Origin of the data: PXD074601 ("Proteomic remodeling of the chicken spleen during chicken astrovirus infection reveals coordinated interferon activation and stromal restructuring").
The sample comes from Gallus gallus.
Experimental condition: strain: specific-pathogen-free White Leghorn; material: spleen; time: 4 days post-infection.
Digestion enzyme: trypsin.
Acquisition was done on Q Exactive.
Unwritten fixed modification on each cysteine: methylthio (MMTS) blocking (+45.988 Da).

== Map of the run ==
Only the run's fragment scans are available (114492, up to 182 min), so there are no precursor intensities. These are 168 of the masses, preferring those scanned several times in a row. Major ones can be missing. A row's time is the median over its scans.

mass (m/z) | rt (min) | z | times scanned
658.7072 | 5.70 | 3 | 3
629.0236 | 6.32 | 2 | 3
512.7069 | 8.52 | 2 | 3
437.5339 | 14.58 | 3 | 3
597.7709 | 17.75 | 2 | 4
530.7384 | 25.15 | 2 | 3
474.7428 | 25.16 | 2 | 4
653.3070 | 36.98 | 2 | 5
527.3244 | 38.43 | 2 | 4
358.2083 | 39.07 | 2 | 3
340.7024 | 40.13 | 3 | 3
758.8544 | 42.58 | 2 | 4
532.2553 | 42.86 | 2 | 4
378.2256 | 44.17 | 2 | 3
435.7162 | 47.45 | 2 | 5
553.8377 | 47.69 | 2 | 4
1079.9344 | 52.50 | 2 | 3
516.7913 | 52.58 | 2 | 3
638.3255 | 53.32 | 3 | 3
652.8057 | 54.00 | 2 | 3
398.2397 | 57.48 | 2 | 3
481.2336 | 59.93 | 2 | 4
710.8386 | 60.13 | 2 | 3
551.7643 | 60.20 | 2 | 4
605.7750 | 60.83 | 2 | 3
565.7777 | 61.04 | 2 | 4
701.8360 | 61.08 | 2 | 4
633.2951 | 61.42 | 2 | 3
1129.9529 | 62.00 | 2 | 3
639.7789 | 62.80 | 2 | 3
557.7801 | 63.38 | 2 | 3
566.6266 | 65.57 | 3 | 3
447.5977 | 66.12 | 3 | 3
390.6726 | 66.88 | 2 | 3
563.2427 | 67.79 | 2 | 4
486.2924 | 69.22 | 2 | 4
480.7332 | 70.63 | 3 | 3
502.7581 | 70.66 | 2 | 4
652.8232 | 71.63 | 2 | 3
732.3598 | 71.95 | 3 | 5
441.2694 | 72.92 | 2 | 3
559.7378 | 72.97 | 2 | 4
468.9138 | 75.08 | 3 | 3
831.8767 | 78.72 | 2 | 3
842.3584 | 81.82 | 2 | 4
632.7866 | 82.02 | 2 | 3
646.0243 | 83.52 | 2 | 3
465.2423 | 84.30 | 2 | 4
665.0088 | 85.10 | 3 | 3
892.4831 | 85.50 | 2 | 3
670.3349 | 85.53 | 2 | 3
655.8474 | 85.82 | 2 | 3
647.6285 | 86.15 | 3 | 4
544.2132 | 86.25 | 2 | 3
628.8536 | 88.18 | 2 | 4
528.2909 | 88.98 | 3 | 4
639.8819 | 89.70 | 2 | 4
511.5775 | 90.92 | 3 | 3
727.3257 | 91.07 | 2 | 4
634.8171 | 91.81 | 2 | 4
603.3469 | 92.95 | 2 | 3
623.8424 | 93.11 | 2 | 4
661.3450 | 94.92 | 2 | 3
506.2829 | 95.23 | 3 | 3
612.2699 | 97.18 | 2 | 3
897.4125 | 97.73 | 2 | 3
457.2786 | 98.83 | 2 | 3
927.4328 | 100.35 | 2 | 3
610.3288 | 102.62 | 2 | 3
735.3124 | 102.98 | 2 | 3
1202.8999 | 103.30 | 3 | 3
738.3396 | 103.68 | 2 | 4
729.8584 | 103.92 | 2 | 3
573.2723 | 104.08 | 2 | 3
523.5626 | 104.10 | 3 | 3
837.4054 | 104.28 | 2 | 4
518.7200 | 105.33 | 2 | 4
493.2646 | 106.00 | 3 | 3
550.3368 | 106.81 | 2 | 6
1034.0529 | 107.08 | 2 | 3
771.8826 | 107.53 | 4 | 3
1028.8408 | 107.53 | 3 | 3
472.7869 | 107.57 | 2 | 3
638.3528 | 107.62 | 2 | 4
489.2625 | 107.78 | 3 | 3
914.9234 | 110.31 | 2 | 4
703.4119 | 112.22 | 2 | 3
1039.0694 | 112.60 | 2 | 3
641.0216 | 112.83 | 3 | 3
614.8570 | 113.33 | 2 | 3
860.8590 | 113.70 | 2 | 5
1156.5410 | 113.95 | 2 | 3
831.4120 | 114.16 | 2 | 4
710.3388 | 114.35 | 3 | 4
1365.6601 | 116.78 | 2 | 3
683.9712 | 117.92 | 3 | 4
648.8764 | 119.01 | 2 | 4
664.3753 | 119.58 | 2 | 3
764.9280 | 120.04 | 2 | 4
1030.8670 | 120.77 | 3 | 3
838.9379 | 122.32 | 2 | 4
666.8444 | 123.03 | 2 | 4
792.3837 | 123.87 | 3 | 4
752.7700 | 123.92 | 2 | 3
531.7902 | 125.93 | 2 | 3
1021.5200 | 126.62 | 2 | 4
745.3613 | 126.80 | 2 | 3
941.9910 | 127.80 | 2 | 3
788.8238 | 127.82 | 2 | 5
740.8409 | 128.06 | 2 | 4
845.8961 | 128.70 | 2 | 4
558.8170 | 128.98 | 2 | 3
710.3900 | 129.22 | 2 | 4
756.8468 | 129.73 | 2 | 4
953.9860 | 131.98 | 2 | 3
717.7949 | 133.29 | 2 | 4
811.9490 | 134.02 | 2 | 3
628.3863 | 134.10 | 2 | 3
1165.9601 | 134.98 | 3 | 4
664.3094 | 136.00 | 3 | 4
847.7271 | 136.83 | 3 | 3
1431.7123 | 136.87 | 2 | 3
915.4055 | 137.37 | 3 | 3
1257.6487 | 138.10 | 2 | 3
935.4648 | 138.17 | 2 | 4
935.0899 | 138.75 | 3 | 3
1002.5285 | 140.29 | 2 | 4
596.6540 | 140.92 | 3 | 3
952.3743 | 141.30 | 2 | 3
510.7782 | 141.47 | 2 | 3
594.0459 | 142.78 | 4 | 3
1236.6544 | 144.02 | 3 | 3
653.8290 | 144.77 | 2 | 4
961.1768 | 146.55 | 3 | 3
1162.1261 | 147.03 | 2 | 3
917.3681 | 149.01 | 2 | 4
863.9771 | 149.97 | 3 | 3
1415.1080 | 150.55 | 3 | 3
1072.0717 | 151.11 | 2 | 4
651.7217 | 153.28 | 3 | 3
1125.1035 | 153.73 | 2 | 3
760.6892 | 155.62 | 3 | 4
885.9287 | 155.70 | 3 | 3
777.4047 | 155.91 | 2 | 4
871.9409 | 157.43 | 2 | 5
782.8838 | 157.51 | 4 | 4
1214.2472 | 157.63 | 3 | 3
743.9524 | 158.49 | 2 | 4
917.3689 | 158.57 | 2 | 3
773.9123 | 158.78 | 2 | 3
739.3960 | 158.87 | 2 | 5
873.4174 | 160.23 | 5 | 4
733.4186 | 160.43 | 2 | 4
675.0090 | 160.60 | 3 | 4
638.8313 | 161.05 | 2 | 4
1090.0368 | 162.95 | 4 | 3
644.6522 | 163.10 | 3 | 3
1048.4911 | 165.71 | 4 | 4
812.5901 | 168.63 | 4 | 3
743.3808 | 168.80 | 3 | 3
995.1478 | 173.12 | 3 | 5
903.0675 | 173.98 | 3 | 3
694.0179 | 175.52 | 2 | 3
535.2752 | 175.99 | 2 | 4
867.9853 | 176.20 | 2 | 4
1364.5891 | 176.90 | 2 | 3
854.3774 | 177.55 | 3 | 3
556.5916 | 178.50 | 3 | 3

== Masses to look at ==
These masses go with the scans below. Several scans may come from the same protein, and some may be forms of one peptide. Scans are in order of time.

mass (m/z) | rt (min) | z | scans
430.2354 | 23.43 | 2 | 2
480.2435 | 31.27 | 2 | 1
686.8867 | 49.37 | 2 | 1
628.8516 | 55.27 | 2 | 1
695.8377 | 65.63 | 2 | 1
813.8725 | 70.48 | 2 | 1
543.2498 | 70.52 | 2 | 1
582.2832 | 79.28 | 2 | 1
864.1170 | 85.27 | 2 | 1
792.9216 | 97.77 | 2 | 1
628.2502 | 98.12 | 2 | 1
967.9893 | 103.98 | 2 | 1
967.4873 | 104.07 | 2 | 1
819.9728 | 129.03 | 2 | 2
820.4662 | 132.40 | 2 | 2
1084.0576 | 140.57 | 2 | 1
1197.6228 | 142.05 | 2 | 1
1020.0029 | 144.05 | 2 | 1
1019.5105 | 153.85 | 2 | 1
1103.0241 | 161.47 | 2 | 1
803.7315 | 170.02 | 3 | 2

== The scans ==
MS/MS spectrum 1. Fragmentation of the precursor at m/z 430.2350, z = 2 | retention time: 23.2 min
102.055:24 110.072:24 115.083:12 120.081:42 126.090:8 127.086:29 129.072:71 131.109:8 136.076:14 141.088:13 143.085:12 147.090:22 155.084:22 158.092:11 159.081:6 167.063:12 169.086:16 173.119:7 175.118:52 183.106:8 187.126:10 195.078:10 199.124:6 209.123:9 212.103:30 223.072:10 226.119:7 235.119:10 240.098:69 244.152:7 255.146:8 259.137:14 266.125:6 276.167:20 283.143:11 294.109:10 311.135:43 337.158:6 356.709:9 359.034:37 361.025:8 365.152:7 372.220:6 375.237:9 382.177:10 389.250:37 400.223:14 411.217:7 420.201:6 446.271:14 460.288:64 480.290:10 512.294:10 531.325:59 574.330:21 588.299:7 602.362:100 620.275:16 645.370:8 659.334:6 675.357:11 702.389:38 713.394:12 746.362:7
Labelled peaks: 102.06 (a1); 158.09 (y1-NH3); 175.12 (y1); 240.10 (b2-H2O); 259.14 (y2-NH3); 276.17 (y2); 311.14 (b3-H2O); 356.71 (y7-H2O++); 372.22 (y3-NH3); 389.25 (y3); 460.29 (y4); 531.33 (y5); 602.36 (y6); 713.39 (y7-NH3)
ID: EQAAALTR
Est. probability: 0.99
Other candidates: none found
Protein: Vacuolar proton pump subunit B (ATP6V1B2, A0A1D5PP57)

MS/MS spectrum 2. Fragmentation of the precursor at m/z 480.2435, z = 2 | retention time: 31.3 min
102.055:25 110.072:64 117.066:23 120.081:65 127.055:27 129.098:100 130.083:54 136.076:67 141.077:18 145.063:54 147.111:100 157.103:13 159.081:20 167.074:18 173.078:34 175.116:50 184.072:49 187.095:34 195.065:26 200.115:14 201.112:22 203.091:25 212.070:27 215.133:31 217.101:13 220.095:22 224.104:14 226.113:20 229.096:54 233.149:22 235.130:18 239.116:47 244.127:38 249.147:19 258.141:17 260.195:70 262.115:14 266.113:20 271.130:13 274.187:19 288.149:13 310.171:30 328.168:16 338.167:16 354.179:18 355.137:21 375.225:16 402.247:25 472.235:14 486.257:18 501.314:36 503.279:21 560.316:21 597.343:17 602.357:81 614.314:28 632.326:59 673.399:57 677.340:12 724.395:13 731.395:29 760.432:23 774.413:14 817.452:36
Labelled peaks: 102.06 (immonium E); 147.11 (y1); 212.07 (b2-NH3); 229.10 (b2); 260.20 (y2); 375.23 (y3); 486.26 (y4-NH3); 503.28 (y4); 614.31 (y5-H2O); 632.33 (y5); 731.40 (y6)
ID: NNVEQDLK
Est. probability: 0.99
Other candidates: none found
Protein: Epidermal growth factor receptor pathway substrate 15 (EPS15, A0A8V0ZYI9)

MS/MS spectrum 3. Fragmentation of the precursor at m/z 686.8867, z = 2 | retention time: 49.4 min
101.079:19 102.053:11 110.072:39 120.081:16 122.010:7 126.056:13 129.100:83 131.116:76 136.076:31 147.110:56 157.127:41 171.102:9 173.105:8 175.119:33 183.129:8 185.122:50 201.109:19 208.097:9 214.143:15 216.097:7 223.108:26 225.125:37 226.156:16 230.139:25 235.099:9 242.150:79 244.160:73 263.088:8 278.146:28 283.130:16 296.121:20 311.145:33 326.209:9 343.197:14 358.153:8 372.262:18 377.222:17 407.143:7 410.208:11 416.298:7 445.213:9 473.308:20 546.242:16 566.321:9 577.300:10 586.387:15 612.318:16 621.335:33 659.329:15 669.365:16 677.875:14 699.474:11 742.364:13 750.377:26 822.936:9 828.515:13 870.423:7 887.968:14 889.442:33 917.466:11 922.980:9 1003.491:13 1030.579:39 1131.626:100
Labelled peaks: 225.13 (b2-NH3); 226.16 (y2-H2O); 242.15 (b2); 343.20 (b3); 372.26 (y3); 473.31 (y4); 566.32 (y10++); 586.39 (y5); 621.34 (y11-H2O++); 677.88 (parent-H2O++); 699.47 (y6); 828.52 (y7); 1030.58 (y9); 1131.63 (y10)
ID: LQTSDELLTKPK
Est. probability: 0.99
Other candidates: none found
Protein: RAD50-interacting protein 1 (RINT1, A0A8V0Y5Z6)

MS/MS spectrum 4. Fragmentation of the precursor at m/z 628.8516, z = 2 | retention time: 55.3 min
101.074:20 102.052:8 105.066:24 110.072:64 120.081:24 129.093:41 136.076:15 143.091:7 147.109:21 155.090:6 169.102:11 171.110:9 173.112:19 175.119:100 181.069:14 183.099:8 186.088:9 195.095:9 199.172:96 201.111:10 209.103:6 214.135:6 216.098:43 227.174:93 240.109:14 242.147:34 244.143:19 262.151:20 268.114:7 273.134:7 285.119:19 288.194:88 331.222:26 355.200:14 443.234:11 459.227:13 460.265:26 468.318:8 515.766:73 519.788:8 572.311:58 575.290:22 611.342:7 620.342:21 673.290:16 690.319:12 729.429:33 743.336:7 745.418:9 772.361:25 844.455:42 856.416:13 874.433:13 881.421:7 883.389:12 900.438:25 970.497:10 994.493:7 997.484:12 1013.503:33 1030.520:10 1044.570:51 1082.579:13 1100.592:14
Labelled peaks: no assignments
ID: no confident match

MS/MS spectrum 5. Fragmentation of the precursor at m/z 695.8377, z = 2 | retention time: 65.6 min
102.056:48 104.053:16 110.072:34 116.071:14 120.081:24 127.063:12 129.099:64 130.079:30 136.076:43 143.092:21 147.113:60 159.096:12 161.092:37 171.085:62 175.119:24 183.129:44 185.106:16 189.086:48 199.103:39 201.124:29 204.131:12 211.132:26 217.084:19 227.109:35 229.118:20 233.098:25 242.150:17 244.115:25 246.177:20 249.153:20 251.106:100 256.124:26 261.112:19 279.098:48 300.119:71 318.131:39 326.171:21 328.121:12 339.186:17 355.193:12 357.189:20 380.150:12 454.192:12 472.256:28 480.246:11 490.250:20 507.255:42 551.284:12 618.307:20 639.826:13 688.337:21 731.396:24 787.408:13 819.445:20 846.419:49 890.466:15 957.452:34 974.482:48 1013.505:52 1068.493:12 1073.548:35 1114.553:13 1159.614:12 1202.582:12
Labelled peaks: 102.06 (immonium E); 147.11 (y1); 161.09 (a2); 189.09 (b2); 246.18 (y2); 300.12 (b3-H2O); 318.13 (b3); 357.19 (y6-H2O++); 490.25 (y4); 618.31 (y5); 731.40 (y6); 846.42 (y7); 957.45 (y8-NH3); 974.48 (y8); 1073.55 (y9); 1202.58 (y10)
ID: TSEVQDLQDEVK
Est. probability: 0.99
Other candidates: none found
Protein: Epidermal growth factor receptor pathway substrate 15 (EPS15, A0A8V0ZYI9)

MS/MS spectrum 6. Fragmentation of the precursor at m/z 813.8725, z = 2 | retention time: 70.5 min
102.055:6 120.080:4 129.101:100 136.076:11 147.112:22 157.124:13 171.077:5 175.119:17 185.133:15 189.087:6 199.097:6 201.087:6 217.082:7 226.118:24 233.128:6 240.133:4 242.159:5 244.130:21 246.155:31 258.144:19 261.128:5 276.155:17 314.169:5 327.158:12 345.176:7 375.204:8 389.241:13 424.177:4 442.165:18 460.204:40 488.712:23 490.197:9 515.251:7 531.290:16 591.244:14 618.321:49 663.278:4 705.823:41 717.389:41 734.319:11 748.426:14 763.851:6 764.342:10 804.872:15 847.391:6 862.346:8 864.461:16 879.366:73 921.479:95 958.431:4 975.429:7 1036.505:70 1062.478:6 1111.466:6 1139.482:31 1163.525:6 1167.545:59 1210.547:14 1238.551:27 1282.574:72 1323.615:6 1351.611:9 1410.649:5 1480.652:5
Labelled peaks: 102.06 (immonium E); 120.08 (immonium F); 175.12 (y1); 189.09 (a2); 201.09 (int(EA)); 217.08 (b2); 244.13 (int(DK)); 246.16 (y2); 345.18 (b3); 460.20 (b4); 490.20 (int(DKDM)); 531.29 (y5); 591.24 (b5); 618.32 (y6); 717.39 (y7); 804.87 (parent-H2O++); 864.46 (y8); 921.48 (y9); 1036.51 (y10); 1167.55 (y11); 1282.57 (y12)
ID: TDKDMDGFVSGVEAR
Est. probability: 0.99
Other candidates: none found
Protein: Epidermal growth factor receptor pathway substrate 15 (EPS15, A0A8V0ZYI9)

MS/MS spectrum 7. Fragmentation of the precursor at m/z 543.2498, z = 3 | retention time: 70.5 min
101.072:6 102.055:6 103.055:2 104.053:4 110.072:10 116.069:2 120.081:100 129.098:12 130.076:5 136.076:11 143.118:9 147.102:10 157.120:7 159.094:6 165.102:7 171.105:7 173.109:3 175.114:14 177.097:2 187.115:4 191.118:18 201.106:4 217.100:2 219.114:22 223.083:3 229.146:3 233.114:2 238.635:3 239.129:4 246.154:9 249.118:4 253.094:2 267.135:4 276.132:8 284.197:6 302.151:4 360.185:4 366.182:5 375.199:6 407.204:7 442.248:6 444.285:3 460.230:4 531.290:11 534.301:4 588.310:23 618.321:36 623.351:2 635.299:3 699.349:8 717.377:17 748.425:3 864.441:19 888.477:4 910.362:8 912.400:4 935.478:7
Labelled peaks: 102.06 (immonium E); 104.05 (immonium M); 120.08 (immonium F); 246.15 (y2); 375.20 (y3); 531.29 (y5); 618.32 (y6); 910.36 (b8)
ID: TDKDMDGFVSGVEAR as its M+1 isotope
Est. probability: 0.85
Other candidates: none found
Protein: Epidermal growth factor receptor pathway substrate 15 (EPS15, A0A8V0ZYI9)

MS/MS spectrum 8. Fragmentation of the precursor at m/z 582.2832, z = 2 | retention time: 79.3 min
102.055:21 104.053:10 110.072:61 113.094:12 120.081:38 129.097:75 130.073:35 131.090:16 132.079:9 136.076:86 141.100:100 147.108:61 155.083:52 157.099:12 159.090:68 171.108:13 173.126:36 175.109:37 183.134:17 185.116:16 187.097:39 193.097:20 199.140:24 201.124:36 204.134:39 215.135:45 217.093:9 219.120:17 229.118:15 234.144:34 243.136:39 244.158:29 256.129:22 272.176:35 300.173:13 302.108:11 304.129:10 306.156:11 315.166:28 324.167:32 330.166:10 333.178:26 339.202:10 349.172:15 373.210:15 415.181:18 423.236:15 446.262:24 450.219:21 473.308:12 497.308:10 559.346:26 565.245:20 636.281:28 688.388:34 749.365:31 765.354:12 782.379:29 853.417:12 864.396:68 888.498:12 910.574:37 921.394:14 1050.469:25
Labelled peaks: 159.09 (immonium W); 234.14 (y2); 272.18 (a2); 300.17 (b2); 349.17 (y3); 450.22 (y4); 565.25 (y5); 636.28 (y6); 749.37 (y7); 864.40 (y8); 1050.47 (y9)
ID: IWDLADTDSK
Est. probability: 0.99
Other candidates: none found
Protein: Epidermal growth factor receptor pathway substrate 15 (EPS15, A0A8V0ZYI9)
Probably mixed in: VSHVSTGGGASLELLEGK, charge 3, m/z 580.98; its peaks: 204.13 (y2); 324.17 (b3); 333.18 (y3); 423.24 (b4); 446.26 (y4); 559.35 (y5); 688.39 (y6); 782.38 (b9); 853.42 (b10); 888.50 (y8)

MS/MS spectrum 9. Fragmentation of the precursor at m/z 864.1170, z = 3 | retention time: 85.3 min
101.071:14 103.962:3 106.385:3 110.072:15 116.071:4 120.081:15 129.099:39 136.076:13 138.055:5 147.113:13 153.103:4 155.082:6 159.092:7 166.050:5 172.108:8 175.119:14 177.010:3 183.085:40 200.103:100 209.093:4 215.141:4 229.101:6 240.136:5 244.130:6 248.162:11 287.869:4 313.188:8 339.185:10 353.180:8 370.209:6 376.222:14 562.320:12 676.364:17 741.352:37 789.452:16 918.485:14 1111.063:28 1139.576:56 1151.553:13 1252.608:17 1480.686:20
Labelled peaks: 101.07 (immonium Q); 110.07 (immonium H); 116.07 (y2-NH3++); 147.11 (y1); 155.08 (int(GP)); 172.11 (a2); 200.10 (b2); 248.16 (y2); 313.19 (b3); 353.18 (b4-NH3); 370.21 (b4); 376.22 (y3); 562.32 (y5); 676.36 (y6); 789.45 (y7); 918.49 (y8); 1111.06 (y19++); 1139.58 (y20++)
ID: AQLGPLQQHLQDSQQEINSVQTK
Est. probability: 0.90
Other candidates: none found
Protein: Epidermal growth factor receptor pathway substrate 15 (EPS15, A0A8V0ZYI9)

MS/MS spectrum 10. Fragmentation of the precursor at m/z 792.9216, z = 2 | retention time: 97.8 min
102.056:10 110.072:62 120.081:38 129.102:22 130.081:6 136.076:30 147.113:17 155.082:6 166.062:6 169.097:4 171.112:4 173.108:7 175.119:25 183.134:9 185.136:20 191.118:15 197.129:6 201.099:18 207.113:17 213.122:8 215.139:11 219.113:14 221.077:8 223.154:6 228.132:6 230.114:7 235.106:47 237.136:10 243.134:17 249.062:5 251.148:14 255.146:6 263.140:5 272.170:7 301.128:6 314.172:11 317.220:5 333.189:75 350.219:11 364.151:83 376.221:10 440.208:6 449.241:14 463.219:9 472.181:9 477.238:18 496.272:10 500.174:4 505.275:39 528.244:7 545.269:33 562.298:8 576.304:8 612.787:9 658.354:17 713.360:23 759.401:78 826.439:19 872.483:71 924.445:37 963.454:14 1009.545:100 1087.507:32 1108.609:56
Labelled peaks: 102.06 (immonium E); 110.07 (immonium H); 136.08 (immonium Y); 175.12 (y1); 197.13 (int(LT-H2O)); 207.11 (a2); 215.14 (int(LT)); 223.15 (int(HL-CO)); 235.11 (b2); 237.14 (int(VH)); 243.13 (int(EI)); 251.15 (int(HL)); 314.17 (int(AEI)); 333.19 (y3); 350.22 (int(IVH)); 364.15 (b3); 449.24 (a4); 477.24 (b4); 496.27 (y9-H2O++); 505.28 (y9++); 528.24 (y5-NH3); 545.27 (y5); 576.30 (b5); 658.35 (y6); 713.36 (b6); 759.40 (y7); 826.44 (b7); 872.48 (y8); 1009.55 (y9); 1108.61 (y10)
ID: YAEIVHLTLPDGTR
Est. probability: 0.99
Other candidates: none found
Protein: Vacuolar proton pump subunit B (ATP6V1B2, A0A1D5PP57)

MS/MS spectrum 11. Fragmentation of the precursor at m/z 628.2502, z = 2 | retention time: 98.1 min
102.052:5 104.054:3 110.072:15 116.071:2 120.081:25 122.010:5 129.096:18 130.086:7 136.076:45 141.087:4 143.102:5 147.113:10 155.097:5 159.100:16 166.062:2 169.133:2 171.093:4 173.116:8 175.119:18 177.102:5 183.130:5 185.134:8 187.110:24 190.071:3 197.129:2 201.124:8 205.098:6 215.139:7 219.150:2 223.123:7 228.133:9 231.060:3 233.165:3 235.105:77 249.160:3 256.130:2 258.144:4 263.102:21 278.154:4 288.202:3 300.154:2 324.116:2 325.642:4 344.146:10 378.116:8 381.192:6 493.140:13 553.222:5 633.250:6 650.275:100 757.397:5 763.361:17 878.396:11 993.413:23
Labelled peaks: 122.01 (a1); 175.12 (y1); 256.13 (int(PGT)); 324.12 (y2); 325.64 (y6++); 344.15 (int(LDD)); 378.12 (b3); 493.14 (b4); 553.22 (y5); 633.25 (y6-NH3); 650.28 (y6); 763.36 (y7); 993.41 (y9)
ID: CLDDLPGTACR
Est. probability: 0.99
Other candidates: none found
Protein: Phosphatidylinositol 4-kinase beta (PI4KB, A0A8V1AJJ0)

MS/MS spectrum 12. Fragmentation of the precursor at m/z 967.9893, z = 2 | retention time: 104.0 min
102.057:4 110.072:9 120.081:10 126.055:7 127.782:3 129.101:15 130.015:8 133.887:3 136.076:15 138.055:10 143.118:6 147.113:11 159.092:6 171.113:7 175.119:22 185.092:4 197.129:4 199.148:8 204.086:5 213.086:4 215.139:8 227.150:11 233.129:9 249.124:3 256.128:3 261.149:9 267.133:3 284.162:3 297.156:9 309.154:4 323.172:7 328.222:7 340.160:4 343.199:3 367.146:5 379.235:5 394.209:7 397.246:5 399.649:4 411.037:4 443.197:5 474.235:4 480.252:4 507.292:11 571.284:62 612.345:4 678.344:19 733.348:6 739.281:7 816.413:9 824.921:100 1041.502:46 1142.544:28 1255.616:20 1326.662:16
Labelled peaks: 143.12 (a2); 171.11 (b2); 175.12 (y1); 185.09 (int(PS)); 197.13 (int(LT-H2O)); 213.09 (int(DP)); 215.14 (int(LT)); 297.16 (int(PQA)); 323.17 (int(PPQ)); 394.21 (int(PPQA)); 474.24 (y4); 480.25 (b5); 507.29 (int(PPQAL)); 571.28 (y5); 816.41 (y15-NH3++); 824.92 (y15++); 1041.50 (y9); 1142.54 (y10); 1255.62 (y11); 1326.66 (y12)
ID: GIDPPQALTPEMIPPSDR as its M+1 isotope
Est. probability: 0.99
Other candidates: none found
Protein: Epidermal growth factor receptor pathway substrate 15 (EPS15, A0A8V0ZYI9)

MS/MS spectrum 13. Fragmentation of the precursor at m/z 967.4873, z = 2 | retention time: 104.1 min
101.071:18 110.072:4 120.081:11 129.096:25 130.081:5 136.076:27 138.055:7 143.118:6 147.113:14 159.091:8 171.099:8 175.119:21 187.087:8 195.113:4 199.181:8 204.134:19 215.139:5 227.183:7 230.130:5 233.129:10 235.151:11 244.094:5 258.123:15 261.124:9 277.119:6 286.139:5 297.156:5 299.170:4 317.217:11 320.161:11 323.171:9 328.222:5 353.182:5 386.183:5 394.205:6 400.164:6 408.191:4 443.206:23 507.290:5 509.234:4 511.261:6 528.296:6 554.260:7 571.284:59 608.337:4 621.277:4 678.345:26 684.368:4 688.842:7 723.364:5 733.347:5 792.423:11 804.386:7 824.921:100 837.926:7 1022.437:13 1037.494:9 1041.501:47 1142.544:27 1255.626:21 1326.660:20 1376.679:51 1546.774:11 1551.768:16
Labelled peaks: 101.07 (immonium Q); 143.12 (a2); 175.12 (y1); 195.11 (int(PP)); 215.14 (int(LT)); 286.14 (b3); 297.16 (int(PQA)); 323.17 (int(PPQ)); 394.21 (int(PPQA)); 507.29 (int(PPQAL)); 554.26 (y5-NH3); 571.28 (y5); 608.34 (int(PPQALT)); 684.37 (y6); 792.42 (b8); 824.92 (y15++); 1041.50 (y9); 1142.54 (y10); 1255.63 (y11); 1326.66 (y12); 1551.77 (y14)
ID: GIDPPQALTPEMIPPSDR
Est. probability: 0.99
Other candidates: none found
Protein: Epidermal growth factor receptor pathway substrate 15 (EPS15, A0A8V0ZYI9)

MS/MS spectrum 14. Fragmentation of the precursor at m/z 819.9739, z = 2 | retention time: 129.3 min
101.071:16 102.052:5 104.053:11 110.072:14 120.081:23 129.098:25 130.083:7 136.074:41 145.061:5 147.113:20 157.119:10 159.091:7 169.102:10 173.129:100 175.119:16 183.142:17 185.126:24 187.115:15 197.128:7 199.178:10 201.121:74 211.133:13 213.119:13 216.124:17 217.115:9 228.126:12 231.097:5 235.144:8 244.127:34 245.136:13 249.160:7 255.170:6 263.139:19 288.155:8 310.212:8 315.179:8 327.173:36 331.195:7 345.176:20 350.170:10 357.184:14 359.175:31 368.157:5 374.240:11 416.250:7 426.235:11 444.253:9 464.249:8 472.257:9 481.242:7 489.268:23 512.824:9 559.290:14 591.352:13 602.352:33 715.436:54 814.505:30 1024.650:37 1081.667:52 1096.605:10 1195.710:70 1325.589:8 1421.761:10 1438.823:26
Labelled peaks: 101.07 (immonium Q); 145.06 (int(SG)); 147.11 (y1); 173.13 (a2); 201.12 (b2); 288.16 (b3); 310.21 (int(PLV)); 345.18 (b4); 374.24 (y3); 416.25 (a5); 426.24 (b5-H2O); 444.25 (b5); 489.27 (y4); 512.82 (y9++); 602.35 (y5); 715.44 (y6); 814.51 (y7); 1024.65 (y9); 1081.67 (y10); 1195.71 (y11); 1438.82 (y14)
ID: TVSGVNGPLVILDQVK
Est. probability: 0.99
Other candidates: none found
Protein: Vacuolar proton pump subunit B (ATP6V1B2, A0A1D5PP57)

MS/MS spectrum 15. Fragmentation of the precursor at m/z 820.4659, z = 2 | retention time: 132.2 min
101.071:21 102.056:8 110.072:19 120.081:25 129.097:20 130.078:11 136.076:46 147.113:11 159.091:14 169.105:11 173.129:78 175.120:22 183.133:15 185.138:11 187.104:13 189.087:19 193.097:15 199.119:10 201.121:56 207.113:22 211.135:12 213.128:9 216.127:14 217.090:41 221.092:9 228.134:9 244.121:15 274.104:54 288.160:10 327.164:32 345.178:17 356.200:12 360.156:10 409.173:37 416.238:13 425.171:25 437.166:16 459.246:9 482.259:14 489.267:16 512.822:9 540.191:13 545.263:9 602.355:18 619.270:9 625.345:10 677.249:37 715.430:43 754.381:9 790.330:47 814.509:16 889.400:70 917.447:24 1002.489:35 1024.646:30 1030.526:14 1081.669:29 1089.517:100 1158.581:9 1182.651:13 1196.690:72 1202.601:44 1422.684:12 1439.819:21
Compared with scan 14, the neutral mass is about 0.98 Da heavier. Recurring here: scan 14's y1, y4, y5, y6, y7, y9, y9++ and y10. Shifted by that mass: scan 14's y11 to 1196.69, y14 to 1439.82.
Labelled peaks: 101.07 (immonium Q); 147.11 (y1); 173.13 (a2); 201.12 (b2); 288.16 (b3); 327.16 (b4-H2O); 345.18 (b4); 489.27 (y4); 512.82 (y9++); 602.36 (y5); 715.43 (y6); 814.51 (y7); 1024.65 (y9); 1081.67 (y10); 1196.69 (y11); 1439.82 (y14)
ID: TVSGVN(deam)GPLVILDQVK
Est. probability: 0.99
Other candidates: none found
Protein: Vacuolar proton pump subunit B (ATP6V1B2, A0A1D5PP57)

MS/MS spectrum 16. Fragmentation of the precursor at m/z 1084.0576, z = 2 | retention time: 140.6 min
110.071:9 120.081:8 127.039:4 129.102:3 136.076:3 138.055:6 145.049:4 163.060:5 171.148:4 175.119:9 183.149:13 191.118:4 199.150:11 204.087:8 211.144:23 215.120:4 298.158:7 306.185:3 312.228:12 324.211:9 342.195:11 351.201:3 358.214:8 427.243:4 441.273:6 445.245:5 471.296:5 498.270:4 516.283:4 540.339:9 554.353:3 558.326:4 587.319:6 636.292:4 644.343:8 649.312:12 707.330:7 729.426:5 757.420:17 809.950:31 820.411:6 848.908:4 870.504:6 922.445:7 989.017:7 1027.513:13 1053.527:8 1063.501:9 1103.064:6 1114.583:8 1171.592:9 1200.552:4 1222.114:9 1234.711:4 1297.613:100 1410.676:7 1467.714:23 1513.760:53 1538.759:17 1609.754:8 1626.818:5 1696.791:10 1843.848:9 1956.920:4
Labelled peaks: 110.07 (immonium H); 120.08 (immonium F); 175.12 (y1); 183.15 (a2); 211.14 (b2); 358.21 (int(PIF)); 445.25 (int(PIFS)); 471.30 (b4); 516.28 (int(PIFSA)); 558.33 (b5); 587.32 (int(PIFSAA)); 636.29 (y5); 649.31 (y11++); 707.33 (y6); 729.43 (a8); 757.42 (b8); 820.41 (y7); 848.91 (y16++); 870.50 (b9); 922.45 (y17++); 1027.51 (y19++); 1063.50 (y9); 1200.55 (y10); 1297.61 (y11); 1410.68 (y12); 1467.71 (y13); 1538.76 (y14)
ID: IPIFSAAGLPHNEIAAQICR
Est. probability: 0.99
Other candidates: none found
Protein: Vacuolar proton pump subunit B (ATP6V1B2, A0A1D5PP57)
Probably mixed in: VVLLDLPSSQGAQLAAELGER, charge 2, m/z 1083.59; its peaks: 312.23 (b3); 540.34 (b5); 1114.58 (y11); 1513.76 (y15)

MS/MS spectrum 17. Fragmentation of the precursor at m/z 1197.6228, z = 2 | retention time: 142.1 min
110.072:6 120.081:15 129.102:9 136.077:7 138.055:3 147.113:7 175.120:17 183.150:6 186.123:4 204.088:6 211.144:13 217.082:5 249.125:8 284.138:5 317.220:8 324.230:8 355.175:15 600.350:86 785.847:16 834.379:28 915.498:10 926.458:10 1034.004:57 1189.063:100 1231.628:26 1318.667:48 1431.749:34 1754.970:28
Labelled peaks: 120.08 (immonium F); 129.10 (y1-H2O); 147.11 (y1); 183.15 (int(PL-CO)); 211.14 (int(PL)); 217.08 (int(TD)); 249.13 (b2); 284.14 (int(PW)); 317.22 (y3); 324.23 (int(PLL)); 355.18 (int(PWA)); 600.35 (y5); 915.50 (y8); 1231.63 (y12); 1318.67 (y13); 1431.75 (y14); 1754.97 (y17)
ID: FTDTSSPLLLSGTASSDIPWAVK as its M+1 isotope
Est. probability: 0.90
Other candidates: none found
Protein: Epidermal growth factor receptor pathway substrate 15 (EPS15, A0A8V0ZYI9)

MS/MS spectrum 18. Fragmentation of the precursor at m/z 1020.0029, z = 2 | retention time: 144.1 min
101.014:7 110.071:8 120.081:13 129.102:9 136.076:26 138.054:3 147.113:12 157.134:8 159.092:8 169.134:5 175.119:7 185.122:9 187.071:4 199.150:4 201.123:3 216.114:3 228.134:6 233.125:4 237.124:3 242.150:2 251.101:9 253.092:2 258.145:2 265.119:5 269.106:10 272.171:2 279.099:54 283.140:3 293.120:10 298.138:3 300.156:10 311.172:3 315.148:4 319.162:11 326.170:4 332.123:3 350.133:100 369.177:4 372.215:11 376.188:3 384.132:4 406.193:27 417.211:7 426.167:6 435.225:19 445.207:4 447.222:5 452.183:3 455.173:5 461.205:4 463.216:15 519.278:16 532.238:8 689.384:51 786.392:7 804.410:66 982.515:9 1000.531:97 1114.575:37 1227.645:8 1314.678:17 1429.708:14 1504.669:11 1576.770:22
Labelled peaks: 120.08 (immonium F); 129.10 (y1-H2O); 136.08 (immonium Y); 147.11 (y1); 187.07 (int(DA)); 201.12 (int(SL)); 228.13 (int(LN)); 251.10 (a2); 258.15 (int(LSG)); 279.10 (b2); 300.16 (int(DAI)); 311.17 (int(NPV)); 319.16 (y3); 332.12 (b3-H2O); 350.13 (b3); 369.18 (int(PVN(deam)G)); 376.19 (int(IFD)); 406.19 (y4); 435.23 (a4); 445.21 (b4-H2O); 447.22 (int(DAIF)); 463.22 (b4); 519.28 (y5); 689.38 (y7); 786.39 (y8-H2O); 804.41 (y8); 982.52 (y10-H2O); 1000.53 (y10); 1114.58 (y11); 1227.65 (y12); 1314.68 (y13); 1429.71 (y14); 1576.77 (y15)
ID: YDAIFDSLNPVN(deam)GLLSGDK
Est. probability: 0.99
Other candidates: none found
Protein: Epidermal growth factor receptor pathway substrate 15 (EPS15, A0A8V0ZYI9)

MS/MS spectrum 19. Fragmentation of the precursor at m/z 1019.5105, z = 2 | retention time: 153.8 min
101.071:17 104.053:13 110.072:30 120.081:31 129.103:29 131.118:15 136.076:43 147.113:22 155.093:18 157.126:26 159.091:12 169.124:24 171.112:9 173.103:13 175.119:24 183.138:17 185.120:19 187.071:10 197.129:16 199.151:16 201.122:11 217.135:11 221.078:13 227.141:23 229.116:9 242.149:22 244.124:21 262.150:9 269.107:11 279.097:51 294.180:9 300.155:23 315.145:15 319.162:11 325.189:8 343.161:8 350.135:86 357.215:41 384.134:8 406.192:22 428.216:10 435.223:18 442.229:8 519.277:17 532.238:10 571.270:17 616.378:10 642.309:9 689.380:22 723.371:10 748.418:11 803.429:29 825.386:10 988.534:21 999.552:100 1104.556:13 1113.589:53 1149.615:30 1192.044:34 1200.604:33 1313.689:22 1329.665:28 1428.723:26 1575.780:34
Against scan 18, this peptide measures about 0.98 Da lighter. The peaks in common include that scan's b2, b3, y1, y3, y4, y5 and y7. Shifted by that mass: that scan's y8 to 803.43, y10 to 999.55, y11 to 1113.59, y13 to 1313.69, y14 to 1428.72.
Labelled peaks: 120.08 (immonium F); 129.10 (y1-H2O); 136.08 (immonium Y); 147.11 (y1); 171.11 (int(GL)); 187.07 (int(DA)); 197.13 (int(PV)); 201.12 (int(SL)); 279.10 (b2); 300.16 (int(DAI)); 319.16 (y3); 325.19 (int(LNP)); 350.14 (b3); 406.19 (y4); 519.28 (y5); 689.38 (y7); 803.43 (y8); 999.55 (y10); 1113.59 (y11); 1313.69 (y13); 1428.72 (y14); 1575.78 (y15)
ID: YDAIFDSLNPVNGLLSGDK
Est. probability: 0.99
Other candidates: none found
Protein: Epidermal growth factor receptor pathway substrate 15 (EPS15, A0A8V0ZYI9)

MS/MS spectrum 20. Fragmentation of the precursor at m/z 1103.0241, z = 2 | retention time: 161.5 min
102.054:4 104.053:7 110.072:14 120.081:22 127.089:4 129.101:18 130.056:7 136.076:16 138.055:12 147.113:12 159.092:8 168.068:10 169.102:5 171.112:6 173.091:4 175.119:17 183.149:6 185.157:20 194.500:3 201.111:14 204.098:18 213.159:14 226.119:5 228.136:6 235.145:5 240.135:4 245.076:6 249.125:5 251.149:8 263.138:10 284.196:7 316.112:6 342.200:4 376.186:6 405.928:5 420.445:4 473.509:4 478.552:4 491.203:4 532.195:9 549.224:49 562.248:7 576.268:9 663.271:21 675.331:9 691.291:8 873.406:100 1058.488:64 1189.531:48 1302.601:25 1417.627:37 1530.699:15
Labelled peaks: 102.05 (immonium E); 104.05 (immonium M); 120.08 (immonium F); 175.12 (y1); 213.16 (b2); 226.12 (int(QP)); 245.08 (int(ED)); 284.20 (b3); 316.11 (int(AED)); 342.20 (int(LDI)); 376.19 (int(DFL)); 532.20 (y4-NH3); 549.22 (y4); 663.27 (y5); 675.33 (b6); 873.41 (y7); 1058.49 (y9); 1189.53 (y10); 1302.60 (y11); 1417.63 (y12); 1530.70 (y13)
ID: VLAEDFLDIMGQPINPQCR
Est. probability: 0.99
Other candidates: none found
Protein: Vacuolar proton pump subunit B (ATP6V1B2, A0A1D5PP57)

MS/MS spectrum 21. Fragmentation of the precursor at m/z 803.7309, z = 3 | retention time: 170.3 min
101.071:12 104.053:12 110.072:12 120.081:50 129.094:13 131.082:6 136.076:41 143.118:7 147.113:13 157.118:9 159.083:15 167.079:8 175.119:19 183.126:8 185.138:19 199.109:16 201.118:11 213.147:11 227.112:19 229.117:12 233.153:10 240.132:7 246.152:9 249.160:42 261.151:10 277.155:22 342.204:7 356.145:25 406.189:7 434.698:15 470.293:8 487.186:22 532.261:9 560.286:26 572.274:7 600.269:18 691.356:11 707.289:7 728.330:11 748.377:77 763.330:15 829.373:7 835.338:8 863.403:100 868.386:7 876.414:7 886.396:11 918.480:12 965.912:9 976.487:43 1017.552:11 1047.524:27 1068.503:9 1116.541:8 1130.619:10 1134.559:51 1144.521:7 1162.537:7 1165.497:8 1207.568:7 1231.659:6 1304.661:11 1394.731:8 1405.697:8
Labelled peaks: 101.07 (immonium Q); 104.05 (immonium M); 136.08 (immonium Y); 175.12 (y1); 229.12 (int(ID)); 246.15 (y2); 249.16 (a2); 277.16 (b2); 356.15 (int(PEE)); 487.19 (int(PEEM)); 600.27 (int(PEEMI)); 691.36 (y6); 728.33 (int(PEEMIQ)); 748.38 (y7); 763.33 (b6); 863.40 (y8); 876.41 (b7); 976.49 (y9); 1047.52 (y10); 1116.54 (y11-H2O); 1134.56 (y11); 1144.52 (b10-H2O); 1162.54 (b10); 1304.66 (y13); 1405.70 (y14)
ID: IYPEEMIQTGISAIDGMNSIAR
Est. probability: 0.99
Other candidates: none found
Protein: Vacuolar proton pump subunit B (ATP6V1B2, A0A1D5PP57)

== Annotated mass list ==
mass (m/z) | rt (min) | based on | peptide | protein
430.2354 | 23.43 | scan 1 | EQAAALTR | ATP6V1B2
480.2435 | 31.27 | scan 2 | NNVEQDLK | EPS15
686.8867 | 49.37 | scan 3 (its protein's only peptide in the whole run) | LQTSDELLTKPK | RINT1 (rests on one peptide)
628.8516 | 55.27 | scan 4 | unknown | -
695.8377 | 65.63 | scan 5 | TSEVQDLQDEVK | EPS15
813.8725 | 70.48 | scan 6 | TDKDMDGFVSGVEAR | EPS15
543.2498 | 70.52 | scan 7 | TDKDMDGFVSGVEAR as its M+1 isotope | EPS15
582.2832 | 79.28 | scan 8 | IWDLADTDSK | EPS15
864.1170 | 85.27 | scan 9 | AQLGPLQQHLQDSQQEINSVQTK | EPS15
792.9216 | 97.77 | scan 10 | YAEIVHLTLPDGTR | ATP6V1B2
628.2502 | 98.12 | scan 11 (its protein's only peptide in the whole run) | CLDDLPGTACR | PI4KB (rests on one peptide)
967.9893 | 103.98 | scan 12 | GIDPPQALTPEMIPPSDR as its M+1 isotope | EPS15
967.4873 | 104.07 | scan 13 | GIDPPQALTPEMIPPSDR | EPS15
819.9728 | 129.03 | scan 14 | TVSGVNGPLVILDQVK | ATP6V1B2
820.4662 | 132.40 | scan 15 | TVSGVN(deam)GPLVILDQVK | ATP6V1B2
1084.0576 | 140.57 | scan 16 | IPIFSAAGLPHNEIAAQICR | ATP6V1B2
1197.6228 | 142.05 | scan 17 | FTDTSSPLLLSGTASSDIPWAVK as its M+1 isotope | EPS15
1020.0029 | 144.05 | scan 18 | YDAIFDSLNPVN(deam)GLLSGDK | EPS15
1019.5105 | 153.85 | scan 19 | YDAIFDSLNPVNGLLSGDK | EPS15
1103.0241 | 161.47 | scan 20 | VLAEDFLDIMGQPINPQCR | ATP6V1B2
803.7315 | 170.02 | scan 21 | IYPEEMIQTGISAIDGMNSIAR | ATP6V1B2

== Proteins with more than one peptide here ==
- Scans 1, 10, 14, 15, 16, 20 and 21: 6 peptides of Vacuolar proton pump subunit B (ATP6V1B2, A0A1D5PP57). These scans cover residues 21-28, 40-55, 59-72, 136-176 and 180-199 of its 503 residues.
- Scans 2, 5, 6, 7, 8, 9, 12, 13, 17, 18 and 19: 8 peptides of Epidermal growth factor receptor pathway substrate 15 (EPS15, A0A8V0ZYI9). These scans cover residues 54-63, 101-123, 130-148, 270-284, 331-348, 386-393, 403-414 and 509-531 of its 937 residues.